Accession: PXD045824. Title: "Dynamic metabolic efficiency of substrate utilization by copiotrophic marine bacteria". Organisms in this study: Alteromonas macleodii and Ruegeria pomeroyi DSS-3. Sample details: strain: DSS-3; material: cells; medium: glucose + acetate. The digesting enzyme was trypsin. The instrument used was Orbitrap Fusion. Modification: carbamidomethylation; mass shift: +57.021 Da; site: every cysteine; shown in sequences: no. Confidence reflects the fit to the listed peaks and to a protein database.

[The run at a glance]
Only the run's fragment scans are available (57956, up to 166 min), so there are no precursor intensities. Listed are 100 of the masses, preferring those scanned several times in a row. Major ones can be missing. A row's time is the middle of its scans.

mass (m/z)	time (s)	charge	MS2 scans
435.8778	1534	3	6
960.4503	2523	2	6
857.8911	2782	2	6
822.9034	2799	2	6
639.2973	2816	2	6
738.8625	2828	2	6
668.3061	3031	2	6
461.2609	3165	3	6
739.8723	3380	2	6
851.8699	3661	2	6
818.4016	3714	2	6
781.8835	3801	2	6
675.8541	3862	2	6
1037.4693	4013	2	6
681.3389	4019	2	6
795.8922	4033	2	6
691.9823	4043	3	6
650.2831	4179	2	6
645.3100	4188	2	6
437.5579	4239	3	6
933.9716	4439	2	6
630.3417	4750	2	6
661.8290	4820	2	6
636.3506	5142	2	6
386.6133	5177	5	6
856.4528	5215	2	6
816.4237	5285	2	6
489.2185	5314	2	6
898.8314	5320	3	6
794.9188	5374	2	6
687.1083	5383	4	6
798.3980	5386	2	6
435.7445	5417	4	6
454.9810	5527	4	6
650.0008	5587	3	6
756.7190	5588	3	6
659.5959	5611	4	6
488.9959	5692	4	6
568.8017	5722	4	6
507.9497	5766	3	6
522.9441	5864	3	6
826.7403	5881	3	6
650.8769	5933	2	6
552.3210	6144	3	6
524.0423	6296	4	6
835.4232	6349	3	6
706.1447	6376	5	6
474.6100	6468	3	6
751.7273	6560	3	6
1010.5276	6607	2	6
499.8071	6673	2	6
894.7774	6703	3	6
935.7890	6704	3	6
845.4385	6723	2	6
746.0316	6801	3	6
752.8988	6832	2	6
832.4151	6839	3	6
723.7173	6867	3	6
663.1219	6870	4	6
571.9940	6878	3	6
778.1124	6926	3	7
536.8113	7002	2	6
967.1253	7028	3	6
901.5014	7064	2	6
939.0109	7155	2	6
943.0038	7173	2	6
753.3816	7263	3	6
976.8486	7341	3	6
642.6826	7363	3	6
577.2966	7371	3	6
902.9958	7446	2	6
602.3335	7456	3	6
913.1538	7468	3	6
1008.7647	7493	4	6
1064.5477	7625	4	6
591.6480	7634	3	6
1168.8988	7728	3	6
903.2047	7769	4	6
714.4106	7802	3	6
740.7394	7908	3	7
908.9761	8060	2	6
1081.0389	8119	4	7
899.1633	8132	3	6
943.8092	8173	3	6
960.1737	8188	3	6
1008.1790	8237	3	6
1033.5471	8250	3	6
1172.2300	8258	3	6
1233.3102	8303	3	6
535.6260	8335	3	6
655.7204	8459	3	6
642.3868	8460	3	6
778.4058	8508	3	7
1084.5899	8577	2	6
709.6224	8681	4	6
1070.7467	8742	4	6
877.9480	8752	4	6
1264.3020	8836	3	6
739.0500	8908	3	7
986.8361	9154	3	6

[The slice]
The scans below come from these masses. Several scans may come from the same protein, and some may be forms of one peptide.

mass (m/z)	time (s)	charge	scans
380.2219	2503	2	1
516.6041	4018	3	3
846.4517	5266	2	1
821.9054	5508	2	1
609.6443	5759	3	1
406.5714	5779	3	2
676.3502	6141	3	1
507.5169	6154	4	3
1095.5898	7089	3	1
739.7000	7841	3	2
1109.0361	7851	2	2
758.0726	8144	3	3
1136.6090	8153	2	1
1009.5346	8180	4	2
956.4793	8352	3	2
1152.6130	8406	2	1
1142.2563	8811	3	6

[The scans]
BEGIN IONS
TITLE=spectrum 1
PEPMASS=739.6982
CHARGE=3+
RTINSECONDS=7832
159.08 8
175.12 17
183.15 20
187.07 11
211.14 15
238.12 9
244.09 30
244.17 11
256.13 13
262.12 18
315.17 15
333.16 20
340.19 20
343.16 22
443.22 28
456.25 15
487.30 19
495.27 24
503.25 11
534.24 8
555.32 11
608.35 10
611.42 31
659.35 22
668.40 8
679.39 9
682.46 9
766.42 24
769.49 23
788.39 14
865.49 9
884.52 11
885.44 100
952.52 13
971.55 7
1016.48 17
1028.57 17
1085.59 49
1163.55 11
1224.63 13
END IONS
Ion assignments: y1+ = 175.12; b2+ = 187.07; b3+ = 244.09; b4+ = 343.16; b5+ = 456.25; b6+ = 555.32; b7+ = 668.40; a2+ = 159.08; a4+ = 315.17
Proposed sequence: DAGVLVLPGTMFM(ox)PEGDPAGAR, 55%; or DAGVLVLPGTM(ox)FMPEGDPAGAR, 35%
From: a variant or close relative of aspartate transaminase (SPO2144, Q5LRI4)
Likely also present: FNAVMAGLAASVGGSDSAPLLLR, charge 3, m/z 739.73; its peaks: b2+ = 262.12; b3+ = 333.16; y5+ = 611.42; y6+ = 682.46; y7+ = 769.49; y8+ = 884.52; y9+ = 971.55; y10+ = 1028.57; y11+ = 1085.59

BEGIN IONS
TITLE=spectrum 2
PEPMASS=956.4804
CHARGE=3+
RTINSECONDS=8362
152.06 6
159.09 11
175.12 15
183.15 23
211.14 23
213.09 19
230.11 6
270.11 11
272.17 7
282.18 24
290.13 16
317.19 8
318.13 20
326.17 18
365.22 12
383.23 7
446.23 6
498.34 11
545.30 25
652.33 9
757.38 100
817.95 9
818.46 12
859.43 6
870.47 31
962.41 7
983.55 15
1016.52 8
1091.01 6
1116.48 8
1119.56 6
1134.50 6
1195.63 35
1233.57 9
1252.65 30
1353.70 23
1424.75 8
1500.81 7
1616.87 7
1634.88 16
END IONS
Ion assignments: y1+ = 175.12; y3+ = 317.19; y4+ = 446.23; y5+ = 545.30; y7+ = 757.38; y8+ = 870.47; y9+ = 983.55; y11+ = 1195.63; y12+ = 1252.65; y13+ = 1353.70; y14+ = 1424.75; y16+ = 1634.88; y16++ = 817.95; b2+ = 318.13; b8+ = 962.41; b10+ = 1134.50; b11+ = 1233.57; y16-H2O+ = 1616.87; b10-H2O+ = 1116.48; a2+ = 290.13; int PL-CO = 183.15; int PL = 211.14; int PD = 213.09; int ATG = 230.11; int GPD = 270.11; int PLA = 282.18; int PDL = 326.17; int PLAT = 383.23; immonium W = 159.09
Proposed sequence: MWLDMEGVTAVPLATGPDLLPDVEAAR, 99%
From: aspartate transaminase (SPO2144, Q5LRI4)

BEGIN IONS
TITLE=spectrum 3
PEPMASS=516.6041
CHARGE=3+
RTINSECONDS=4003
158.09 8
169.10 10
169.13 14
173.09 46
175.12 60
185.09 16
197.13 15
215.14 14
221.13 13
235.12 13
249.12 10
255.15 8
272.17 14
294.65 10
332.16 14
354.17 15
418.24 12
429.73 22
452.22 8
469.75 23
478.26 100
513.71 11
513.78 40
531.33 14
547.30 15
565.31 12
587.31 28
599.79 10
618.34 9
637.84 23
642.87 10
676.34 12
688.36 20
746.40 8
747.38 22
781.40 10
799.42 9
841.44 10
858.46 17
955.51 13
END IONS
Ion assignments: y1+ = 175.12; y7+ = 858.46; y7++ = 429.73; y8+ = 955.51; y8++ = 478.26; y9++ = 513.78; y10++ = 587.31; y11++ = 637.84; y12++ = 688.36; b2+ = 173.09; y1-NH3+ = 158.09; y7-NH3+ = 841.44; y8-NH3++ = 469.75; int AP = 169.10; int PV-CO = 169.13; int PV = 197.13; int TF-CO = 221.13; int TF = 249.12
Proposed sequence: TATTFAPPVMEARR, 99%
From: aspartate transaminase (SPO2144, Q5LRI4)

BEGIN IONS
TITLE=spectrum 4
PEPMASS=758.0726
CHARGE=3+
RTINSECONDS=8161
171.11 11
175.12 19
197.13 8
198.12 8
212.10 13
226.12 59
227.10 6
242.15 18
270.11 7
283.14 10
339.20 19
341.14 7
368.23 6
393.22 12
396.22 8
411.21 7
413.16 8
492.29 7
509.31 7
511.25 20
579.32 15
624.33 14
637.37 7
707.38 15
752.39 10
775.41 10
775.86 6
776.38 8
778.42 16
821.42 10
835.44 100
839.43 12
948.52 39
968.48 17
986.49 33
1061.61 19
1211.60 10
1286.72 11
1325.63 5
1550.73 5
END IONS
Ion assignments: y1+ = 175.12; y3+ = 393.22; y4+ = 492.29; y5+ = 579.32; y6+ = 707.38; y7+ = 778.42; y8+ = 835.44; y9+ = 948.52; y10+ = 1061.61; y12+ = 1286.72; b3+ = 270.11; b4+ = 341.14; b6+ = 511.25; b7+ = 624.33; b8+ = 752.39; b9+ = 839.43; b10+ = 986.49; b12+ = 1211.60; b9-H2O+ = 821.42; b10-H2O+ = 968.48; int GL = 171.11; int PQ-CO = 198.12; int PQ = 226.12; int IQ = 242.15; int PGAG = 283.14; int PQL = 339.20; int PGAGL = 396.22; int PQLIG = 509.31
Proposed sequence: DPGAGLIQSFPQLIGAQSVFAR, 99%
From: Glucans biosynthesis glucosyltransferase H (SPO2890, Q5LPF8)

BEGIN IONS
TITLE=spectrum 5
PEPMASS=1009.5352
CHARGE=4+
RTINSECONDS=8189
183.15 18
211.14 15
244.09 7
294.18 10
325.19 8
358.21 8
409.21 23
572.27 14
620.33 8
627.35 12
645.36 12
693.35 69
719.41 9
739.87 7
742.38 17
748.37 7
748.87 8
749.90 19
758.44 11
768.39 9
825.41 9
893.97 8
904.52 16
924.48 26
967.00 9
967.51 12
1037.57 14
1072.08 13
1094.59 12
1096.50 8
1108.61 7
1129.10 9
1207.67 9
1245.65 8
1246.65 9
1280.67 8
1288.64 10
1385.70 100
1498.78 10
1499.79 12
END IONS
Ion assignments: y6+ = 620.33; y7+ = 719.41; y9+ = 904.52; y13+ = 1288.64; y14+ = 1385.70; y14++ = 693.35; y15+ = 1498.78; y15++ = 749.90; y19++ = 967.00; y21++ = 1072.08; y22++ = 1129.10; b7+ = 742.38; b11+ = 1094.59; b12+ = 1207.67; int LP-CO = 183.15; int LP = 211.14; int DQ = 244.09; int PPV = 294.18; int LNP = 325.19; int PIF = 358.21; int PPVD = 409.21; int PPVDY = 572.27; int PIFSSI = 645.36; y19++ 13C = 967.51; y15+ 13C = 1499.79
Proposed sequence: GLPPVDYPVGVIAGDQSLNPIFSSIIPGPDDGKVSVASTR, 90%
From: Lipase, putative (SPO0890, Q5LV12)

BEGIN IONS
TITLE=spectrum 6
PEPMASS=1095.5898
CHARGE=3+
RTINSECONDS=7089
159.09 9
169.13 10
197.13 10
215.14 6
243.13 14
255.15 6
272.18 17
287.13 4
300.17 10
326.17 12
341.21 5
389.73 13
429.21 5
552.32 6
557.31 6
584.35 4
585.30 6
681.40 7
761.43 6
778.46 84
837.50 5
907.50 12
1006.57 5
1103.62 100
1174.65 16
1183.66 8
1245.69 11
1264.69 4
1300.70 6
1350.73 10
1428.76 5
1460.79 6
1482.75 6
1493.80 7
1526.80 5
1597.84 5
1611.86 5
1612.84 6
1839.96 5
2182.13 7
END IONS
Ion assignments: y5+ = 584.35; y6+ = 681.40; y6++ = 341.21; y7+ = 778.46; y7++ = 389.73; y8+ = 907.50; y9+ = 1006.57; y10+ = 1103.62; y10++ = 552.32; y11+ = 1174.65; y12+ = 1245.69; y14+ = 1460.79; y25++ = 1350.73; y27++ = 1428.76; b2+ = 300.17; b3+ = 429.21; b5+ = 585.30; b14+ = 1611.86; b20+ = 2182.13; y7-NH3+ = 761.43; a2+ = 272.18; a5+ = 557.31; int PV-CO = 169.13; int PV = 197.13; int SQA = 287.13; int PVE = 326.17; immonium W = 159.09
Proposed sequence: WLEGVTFSPDRPLINVSQAAPVEPPPQALR, 90%
From: aspartate transaminase (SPO2144, Q5LRI4)
Likely also present: IELSSTTQTEINQPFISMGANGQPLHLVMK, charge 3, m/z 1095.56; its peaks: b2+ = 243.13; y7+ = 837.50; y12+ = 1264.69; y14+ = 1482.75; y17+ = 1839.96

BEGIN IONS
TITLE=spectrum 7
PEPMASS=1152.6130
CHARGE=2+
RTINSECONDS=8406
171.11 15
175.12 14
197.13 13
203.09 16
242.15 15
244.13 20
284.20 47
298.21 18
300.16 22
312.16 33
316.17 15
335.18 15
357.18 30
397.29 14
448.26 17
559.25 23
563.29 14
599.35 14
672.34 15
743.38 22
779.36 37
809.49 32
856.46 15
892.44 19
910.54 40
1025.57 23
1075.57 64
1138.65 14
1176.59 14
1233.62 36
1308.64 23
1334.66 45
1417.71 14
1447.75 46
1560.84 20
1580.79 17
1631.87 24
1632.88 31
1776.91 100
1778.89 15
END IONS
Ion assignments: y1+ = 175.12; y9+ = 1075.57; y12+ = 1417.71; y13+ = 1580.79; y15+ = 1776.91; b2+ = 171.11; b3+ = 284.20; b4+ = 397.29; int ALL = 298.21
Proposed sequence: VALLMPVYNEVPWYVLGNAR, 90%
From: Glucans biosynthesis glucosyltransferase H (SPO2890, Q5LPF8)
Likely also present: AMLQDIAILTGGQVISEDLGMK, charge 2, m/z 1152.10; its peaks: b2+ = 203.09; b3+ = 316.17; y3+ = 335.18; y4+ = 448.26; b5+ = 559.25; y5+ = 563.29; b6+ = 672.34; b7+ = 743.38; y7+ = 779.36; b8+ = 856.46; y8+ = 892.44; y11+ = 1176.59; y12+ = 1233.62; y13+ = 1334.66; y14+ = 1447.75; y15+ = 1560.84; y16+ = 1631.87

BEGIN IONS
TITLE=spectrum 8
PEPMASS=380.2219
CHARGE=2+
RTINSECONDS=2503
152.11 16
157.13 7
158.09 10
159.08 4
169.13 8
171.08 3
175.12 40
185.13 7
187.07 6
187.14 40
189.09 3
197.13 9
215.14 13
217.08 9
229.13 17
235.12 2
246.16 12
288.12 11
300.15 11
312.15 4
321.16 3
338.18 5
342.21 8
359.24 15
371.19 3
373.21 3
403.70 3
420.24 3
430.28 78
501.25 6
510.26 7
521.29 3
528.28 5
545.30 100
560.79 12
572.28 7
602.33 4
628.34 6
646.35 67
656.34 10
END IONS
Ion assignments: y1+ = 175.12; y2+ = 246.16; y3+ = 359.24; y4+ = 430.28; y5+ = 545.30; y6+ = 646.35; b2+ = 215.14; y1-NH3+ = 158.09; y2-NH3+ = 229.13; y3-NH3+ = 342.21; y5-NH3+ = 528.28; y6-H2O+ = 628.34; b2-H2O+ = 197.13; b3-H2O+ = 312.15; a2+ = 187.14; int AL-CO = 157.13; int DA-CO = 159.08; int AL = 185.13; int DA = 187.07; int TD-CO = 189.09; int TD = 217.08; int TDA = 288.12; int DAL = 300.15; int DALA = 371.19
Proposed sequence: LTDALAR, 95%
From: Glucans biosynthesis glucosyltransferase H (SPO2890, Q5LPF8)

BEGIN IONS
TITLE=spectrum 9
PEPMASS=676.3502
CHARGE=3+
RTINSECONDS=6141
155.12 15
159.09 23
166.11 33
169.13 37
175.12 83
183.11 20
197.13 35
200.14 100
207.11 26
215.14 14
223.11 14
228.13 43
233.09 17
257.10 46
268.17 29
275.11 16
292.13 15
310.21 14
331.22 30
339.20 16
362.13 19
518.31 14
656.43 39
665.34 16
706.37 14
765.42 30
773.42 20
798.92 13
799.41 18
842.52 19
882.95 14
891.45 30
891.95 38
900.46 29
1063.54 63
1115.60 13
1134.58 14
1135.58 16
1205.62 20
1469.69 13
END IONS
Ion assignments: y1+ = 175.12; y2+ = 331.22; y2++ = 166.11; y11++ = 665.34; y15++ = 900.46; b2+ = 228.13; y12-NH3++ = 706.37; y13-H2O++ = 798.92; y13-NH3++ = 799.41; y15-H2O++ = 891.45; y15-NH3++ = 891.95; a2+ = 200.14; immonium W = 159.09
Proposed sequence: NLGQWVAGERDEILDRR, 90%
From: aspartate transaminase (SPO2144, Q5LRI4)

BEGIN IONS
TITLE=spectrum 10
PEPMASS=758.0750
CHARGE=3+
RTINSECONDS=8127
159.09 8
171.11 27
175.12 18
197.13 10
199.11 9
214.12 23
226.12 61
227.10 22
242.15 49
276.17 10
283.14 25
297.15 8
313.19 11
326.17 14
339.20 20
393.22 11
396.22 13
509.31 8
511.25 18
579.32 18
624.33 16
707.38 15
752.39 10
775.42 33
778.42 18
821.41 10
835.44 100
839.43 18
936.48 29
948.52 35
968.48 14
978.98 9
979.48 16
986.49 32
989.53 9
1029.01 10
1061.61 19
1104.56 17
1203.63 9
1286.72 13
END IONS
Same precursor as scan 4. Shared peaks include that scan's y3+, y5+, y6+, y7+, y8+, y9+, y10+ and y12+.
Ion assignments: y1+ = 175.12; y3+ = 393.22; y5+ = 579.32; y6+ = 707.38; y7+ = 778.42; y8+ = 835.44; y9+ = 948.52; y10+ = 1061.61; y12+ = 1286.72; b6+ = 511.25; b7+ = 624.33; b8+ = 752.39; b9+ = 839.43; b10+ = 986.49; b9-H2O+ = 821.41; b10-H2O+ = 968.48; int GL = 171.11; int PQ = 226.12; int IQ = 242.15; int PGAG = 283.14; int PQL = 339.20; int PGAGL = 396.22; int PQLIG = 509.31
Proposed sequence: DPGAGLIQSFPQLIGAQSVFAR, 99%
From: Glucans biosynthesis glucosyltransferase H (SPO2890, Q5LPF8)

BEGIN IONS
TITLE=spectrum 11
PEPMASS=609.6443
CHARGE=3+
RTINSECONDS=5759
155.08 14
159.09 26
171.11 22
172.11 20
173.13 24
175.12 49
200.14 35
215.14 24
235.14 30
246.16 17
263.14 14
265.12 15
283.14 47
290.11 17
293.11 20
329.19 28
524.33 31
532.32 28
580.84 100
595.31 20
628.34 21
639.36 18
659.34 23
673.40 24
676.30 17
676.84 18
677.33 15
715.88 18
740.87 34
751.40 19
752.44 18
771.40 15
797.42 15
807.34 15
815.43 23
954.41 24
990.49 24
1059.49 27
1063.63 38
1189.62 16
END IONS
Ion assignments: y1+ = 175.12; y4+ = 524.33; y5+ = 639.36; y6+ = 752.44; y9+ = 1063.63; y9++ = 532.32; y10++ = 580.84; y13-H2O++ = 751.40; b3-H2O+ = 290.11
Proposed sequence: GSYEETPPTLIDHVLR, 90%
From: Glucans biosynthesis glucosyltransferase H (SPO2890, Q5LPF8)

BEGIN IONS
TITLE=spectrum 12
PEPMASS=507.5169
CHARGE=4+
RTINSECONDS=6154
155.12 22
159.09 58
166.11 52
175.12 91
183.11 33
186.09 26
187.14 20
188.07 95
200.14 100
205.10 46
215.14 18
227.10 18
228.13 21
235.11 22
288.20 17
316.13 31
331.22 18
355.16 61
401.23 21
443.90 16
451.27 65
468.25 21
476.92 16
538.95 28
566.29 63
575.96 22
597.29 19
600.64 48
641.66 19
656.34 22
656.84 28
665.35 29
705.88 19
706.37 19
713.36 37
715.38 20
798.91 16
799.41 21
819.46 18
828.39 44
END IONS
Same neutral mass as scan 9, in a different charge state and at about the same time. Recurring here: that scan's b2+, y1+, y2+, y2++ and y11++.
Ion assignments: y1+ = 175.12; y2+ = 331.22; y2++ = 166.11; y6++ = 401.23; y11++ = 665.35; y11+++ = 443.90; y12+++ = 476.92; y13+++ = 538.95; y15+++ = 600.64; b2+ = 228.13; y11-H2O++ = 656.34; y11-NH3++ = 656.84; y12-H2O++ = 705.88; y12-NH3++ = 706.37; y13-H2O++ = 798.91; y13-NH3++ = 799.41; a2+ = 200.14; int GQ = 186.09; immonium W = 159.09
Proposed sequence: NLGQWVAGERDEILDRR, 90%
From: aspartate transaminase (SPO2144, Q5LRI4)
Likely also present: MKDAIMDFDYLR, charge 3, m/z 506.58; its peaks: y2+ = 288.20; y3+ = 451.27; y4+ = 566.29; y5+ = 713.36; y6+ = 828.39

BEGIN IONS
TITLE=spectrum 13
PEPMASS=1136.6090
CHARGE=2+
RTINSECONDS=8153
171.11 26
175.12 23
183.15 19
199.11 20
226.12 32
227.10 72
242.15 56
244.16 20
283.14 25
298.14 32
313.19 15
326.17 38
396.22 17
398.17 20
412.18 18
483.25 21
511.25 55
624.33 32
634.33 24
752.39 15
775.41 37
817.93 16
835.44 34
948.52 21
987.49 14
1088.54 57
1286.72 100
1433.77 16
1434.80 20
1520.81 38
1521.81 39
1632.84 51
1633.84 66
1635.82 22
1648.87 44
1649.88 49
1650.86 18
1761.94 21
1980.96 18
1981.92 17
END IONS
The same neutral mass as scan 10, in a different charge state and at about the same time. Shared peaks include scan 10's b6+, b7+, b8+, y1+, y8+, y9+ and y12+.
Ion assignments: y1+ = 175.12; y8+ = 835.44; y9+ = 948.52; y12+ = 1286.72; y13+ = 1433.77; y14+ = 1520.81; y15+ = 1648.87; y16+ = 1761.94; b5+ = 398.17; b6+ = 511.25; b7+ = 624.33; b8+ = 752.39; a6+ = 483.25; int PGA = 226.12; int AGL = 242.15; int PGAG = 283.14; int PGAGL = 396.22; y14+ 13C = 1521.81; y15+ 13C = 1649.88
Proposed sequence: DPGAGLIQSFPQLIGAQSVFAR, 90%
From: Glucans biosynthesis glucosyltransferase H (SPO2890, Q5LPF8)

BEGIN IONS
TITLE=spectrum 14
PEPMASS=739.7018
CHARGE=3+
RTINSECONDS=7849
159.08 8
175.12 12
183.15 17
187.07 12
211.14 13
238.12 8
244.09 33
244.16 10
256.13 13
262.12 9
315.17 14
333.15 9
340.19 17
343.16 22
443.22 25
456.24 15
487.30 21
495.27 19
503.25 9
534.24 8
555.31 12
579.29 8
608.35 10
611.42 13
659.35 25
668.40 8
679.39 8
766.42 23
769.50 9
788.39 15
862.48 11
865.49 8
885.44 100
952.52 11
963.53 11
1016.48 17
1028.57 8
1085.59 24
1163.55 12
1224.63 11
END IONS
Ion assignments: y1+ = 175.12; y5+ = 487.30; y7+ = 659.35; y8+ = 788.39; y9+ = 885.44; y9++ = 443.22; y10+ = 1016.48; y11+ = 1163.55; b2+ = 187.07; b3+ = 244.09; b4+ = 343.16; b5+ = 456.24; b6+ = 555.31; b7+ = 668.40; a2+ = 159.08; a4+ = 315.17; int LP-CO = 183.15; int LP = 211.14; int PGT-H2O = 238.12; int PGT = 256.13; int PGTMF = 534.24
Proposed sequence: DAGVLVLPGTMFMPEGDLAGAR, 90%
From: aspartate transaminase (SPO2144, Q5LRI4)
Likely also present: FNAVMAGLAASVGGSDSAPLLLR, charge 3, m/z 739.73; its peaks: b2+ = 262.12; b3+ = 333.15; y5+ = 611.42; y7+ = 769.50; y10+ = 1028.57; y11+ = 1085.59

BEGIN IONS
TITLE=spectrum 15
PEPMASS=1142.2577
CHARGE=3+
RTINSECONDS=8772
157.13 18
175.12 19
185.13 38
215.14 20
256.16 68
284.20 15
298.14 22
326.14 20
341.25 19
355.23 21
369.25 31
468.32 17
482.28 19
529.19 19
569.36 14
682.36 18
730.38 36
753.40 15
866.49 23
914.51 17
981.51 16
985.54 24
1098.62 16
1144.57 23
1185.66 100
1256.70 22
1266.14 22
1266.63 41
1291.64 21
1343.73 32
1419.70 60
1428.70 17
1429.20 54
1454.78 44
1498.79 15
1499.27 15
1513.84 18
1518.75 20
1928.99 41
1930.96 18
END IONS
Ion assignments: y1+ = 175.12; y4+ = 482.28; y6+ = 682.36; y7+ = 753.40; y8+ = 866.49; y9+ = 981.51; y10+ = 1144.57; y11+ = 1291.64; y13+ = 1419.70; y14+ = 1518.75; y18+ = 1928.99; y24++ = 1266.14; y27++ = 1428.70; b2+ = 185.13; b3+ = 256.16; b4+ = 369.25; b5+ = 468.32; b6+ = 569.36; a2+ = 157.13; a4+ = 341.25; int ALV = 284.20; int PAE = 298.14; int PNN = 326.14; y27++ 13C = 1429.20
Proposed sequence: AIALVTPNNPGGVEYPAELVGAFYDLAAEHGLR, 99%
From: aspartate transaminase (SPO2144, Q5LRI4)
Likely also present: ELSTSPEEMLVDRAQLLGLSAPEMTVLVAGLR, charge 3, m/z 1142.60; its peaks: y11+ = 1185.66; y12+ = 1256.70; y13+ = 1343.73; y15+ = 1513.84

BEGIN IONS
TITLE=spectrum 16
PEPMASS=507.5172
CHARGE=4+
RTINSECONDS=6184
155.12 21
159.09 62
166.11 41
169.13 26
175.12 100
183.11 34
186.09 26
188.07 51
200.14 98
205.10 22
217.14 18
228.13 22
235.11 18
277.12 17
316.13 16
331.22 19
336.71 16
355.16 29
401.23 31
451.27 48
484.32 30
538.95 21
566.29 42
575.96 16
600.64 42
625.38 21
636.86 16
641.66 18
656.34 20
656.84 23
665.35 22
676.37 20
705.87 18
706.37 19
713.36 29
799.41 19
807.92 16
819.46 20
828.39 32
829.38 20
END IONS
Same precursor as scan 12. The peaks in common include scan 12's b2+, y1+, y2+, y2++, y6++, y11++, y13+++ and y15+++.
Ion assignments: y1+ = 175.12; y2+ = 331.22; y2++ = 166.11; y5++ = 336.71; y6++ = 401.23; y11++ = 665.35; y13++ = 807.92; y13+++ = 538.95; y15+++ = 600.64; b2+ = 228.13; y11-H2O++ = 656.34; y11-NH3++ = 656.84; y12-H2O++ = 705.87; y12-NH3++ = 706.37; y13-NH3++ = 799.41; a2+ = 200.14; int GQ = 186.09; immonium W = 159.09
Proposed sequence: NLGQWVAGERDEILDRR, 90%
From: aspartate transaminase (SPO2144, Q5LRI4)
Likely also present: MKDAIMDFDYLR, charge 3, m/z 506.58; its peaks: y3+ = 451.27; y4+ = 566.29; y5+ = 713.36; y6+ = 828.39

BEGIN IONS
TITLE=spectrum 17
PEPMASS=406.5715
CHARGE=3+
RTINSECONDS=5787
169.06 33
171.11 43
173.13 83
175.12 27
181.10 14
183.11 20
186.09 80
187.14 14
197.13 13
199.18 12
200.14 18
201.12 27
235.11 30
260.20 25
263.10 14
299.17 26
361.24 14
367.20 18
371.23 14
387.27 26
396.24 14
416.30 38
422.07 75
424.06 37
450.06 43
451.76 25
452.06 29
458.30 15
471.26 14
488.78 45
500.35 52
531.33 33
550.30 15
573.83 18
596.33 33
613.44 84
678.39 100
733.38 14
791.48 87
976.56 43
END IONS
Ion assignments: y2+ = 260.20; y3+ = 416.30; y4+ = 531.33; y5+ = 678.39; y6+ = 791.48; y6++ = 396.24; y8+ = 976.56; y8++ = 488.78; y10++ = 573.83; b4+ = 299.17; y3-NH3++ = 200.14; y7-NH3++ = 451.76
Proposed sequence: AGIGQLFDRLK, 99%
From: aspartate transaminase (SPO2144, Q5LRI4)

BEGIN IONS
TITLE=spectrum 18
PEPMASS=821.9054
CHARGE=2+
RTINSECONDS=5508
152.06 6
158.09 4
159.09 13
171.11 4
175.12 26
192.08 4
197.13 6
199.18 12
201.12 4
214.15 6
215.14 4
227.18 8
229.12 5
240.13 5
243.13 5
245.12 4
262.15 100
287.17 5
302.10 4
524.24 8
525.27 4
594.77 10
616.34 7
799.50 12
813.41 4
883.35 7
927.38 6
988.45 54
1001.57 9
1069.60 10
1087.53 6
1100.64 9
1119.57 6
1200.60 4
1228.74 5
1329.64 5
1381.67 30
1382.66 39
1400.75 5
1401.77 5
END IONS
Ion assignments: y1+ = 175.12; y2+ = 262.15; y4+ = 524.24; y9++ = 594.77; b2+ = 227.18; b9+ = 1119.57; b11+ = 1381.67; y1-NH3+ = 158.09; y2-NH3+ = 245.12; a2+ = 199.18; int LD-CO = 201.12; int LD = 229.12; b11+ 13C = 1382.66
Proposed sequence: LLLDETYRDFDSR, 90%
From: aspartate transaminase (SPO2144, Q5LRI4)
Likely also present: GSGIELVPCDNLVDR, charge 2, m/z 822.41; its peaks: y5+ = 616.34; y8+ = 988.45; y9+ = 1087.53; y10+ = 1200.60

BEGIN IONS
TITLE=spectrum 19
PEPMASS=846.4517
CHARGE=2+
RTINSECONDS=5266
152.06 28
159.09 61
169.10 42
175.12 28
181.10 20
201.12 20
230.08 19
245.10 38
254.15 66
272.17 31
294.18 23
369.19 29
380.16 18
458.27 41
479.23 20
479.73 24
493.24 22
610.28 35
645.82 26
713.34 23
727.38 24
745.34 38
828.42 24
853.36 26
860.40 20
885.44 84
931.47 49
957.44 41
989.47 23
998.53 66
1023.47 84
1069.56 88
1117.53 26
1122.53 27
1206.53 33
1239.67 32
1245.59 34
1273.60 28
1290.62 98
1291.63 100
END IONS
Ion assignments: y1+ = 175.12; y2+ = 272.17; y4+ = 458.27; y7+ = 727.38; y8+ = 828.42; y9+ = 885.44; y10+ = 998.53; y11+ = 1069.56; y13+ = 1239.67; b6-NH3+ = 493.24
Proposed sequence: LNGPAGLALGTGPDSVPR, 90%
From: Lipase, putative (SPO0890, Q5LV12)

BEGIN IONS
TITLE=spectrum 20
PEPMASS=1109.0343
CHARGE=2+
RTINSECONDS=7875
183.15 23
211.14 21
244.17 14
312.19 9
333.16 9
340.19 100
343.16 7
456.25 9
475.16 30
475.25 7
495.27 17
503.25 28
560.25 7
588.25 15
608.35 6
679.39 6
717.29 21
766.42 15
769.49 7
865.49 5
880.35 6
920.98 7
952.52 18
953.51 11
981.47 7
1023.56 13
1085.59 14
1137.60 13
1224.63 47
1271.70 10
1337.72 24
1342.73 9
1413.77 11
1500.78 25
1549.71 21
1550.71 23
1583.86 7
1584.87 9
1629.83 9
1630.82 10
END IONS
Ion assignments: b4+ = 343.16; b5+ = 456.25
Proposed sequence: DAGVLVLPGTM(ox)FMPEGDPAGAR, 30%; or DAGVLVLPGTMFM(ox)PEGDPAGAR, 25%
From: a variant or close relative of aspartate transaminase (SPO2144, Q5LRI4), if the peptide is right

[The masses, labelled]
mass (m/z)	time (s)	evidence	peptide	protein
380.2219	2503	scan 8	LTDALAR	Glucans biosynthesis glucosyltransferase H (Q5LPF8)
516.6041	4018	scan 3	TATTFAPPVMEARR	aspartate transaminase (Q5LRI4)
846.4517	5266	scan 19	LNGPAGLALGTGPDSVPR	Lipase, putative (Q5LV12)
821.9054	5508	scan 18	LLLDETYRDFDSR	aspartate transaminase (Q5LRI4)
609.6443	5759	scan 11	GSYEETPPTLIDHVLR	Glucans biosynthesis glucosyltransferase H (Q5LPF8)
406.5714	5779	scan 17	AGIGQLFDRLK	aspartate transaminase (Q5LRI4)
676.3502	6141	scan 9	NLGQWVAGERDEILDRR	aspartate transaminase (Q5LRI4)
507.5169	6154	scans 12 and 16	NLGQWVAGERDEILDRR	aspartate transaminase (Q5LRI4)
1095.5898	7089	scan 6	WLEGVTFSPDRPLINVSQAAPVEPPPQALR	aspartate transaminase (Q5LRI4)
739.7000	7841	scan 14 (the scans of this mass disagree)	DAGVLVLPGTMFMPEGDLAGAR	aspartate transaminase (Q5LRI4)
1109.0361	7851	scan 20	DAGVLVLPGTM(ox)FMPEGDPAGAR (only a guess)	a variant or close relative of aspartate transaminase (Q5LRI4), if the peptide is right
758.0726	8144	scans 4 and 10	DPGAGLIQSFPQLIGAQSVFAR	Glucans biosynthesis glucosyltransferase H (Q5LPF8)
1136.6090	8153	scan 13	DPGAGLIQSFPQLIGAQSVFAR	Glucans biosynthesis glucosyltransferase H (Q5LPF8)
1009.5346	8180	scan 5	GLPPVDYPVGVIAGDQSLNPIFSSIIPGPDDGKVSVASTR	Lipase, putative (Q5LV12)
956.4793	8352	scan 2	MWLDMEGVTAVPLATGPDLLPDVEAAR	aspartate transaminase (Q5LRI4)
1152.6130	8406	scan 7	VALLMPVYNEVPWYVLGNAR	Glucans biosynthesis glucosyltransferase H (Q5LPF8)
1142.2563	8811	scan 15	AIALVTPNNPGGVEYPAELVGAFYDLAAEHGLR	aspartate transaminase (Q5LRI4)

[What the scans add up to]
- Scans 1, 2, 3, 6, 9, 12, 14, 15, 16, 17 and 18: 9 peptides of aspartate transaminase (SPO2144, Q5LRI4) or of its close relatives. Scan 20 may belong here too.
- Scans 4, 7, 8, 10, 11 and 13: 4 peptides of Glucans biosynthesis glucosyltransferase H (SPO2890, Q5LPF8). These scans cover residues 123-142, 238-266 and 350-365 of its 627 residues.
- Scans 5 and 19: 2 peptides of Lipase, putative (SPO0890, Q5LV12). These scans cover residues 132-189 of its 257 residues.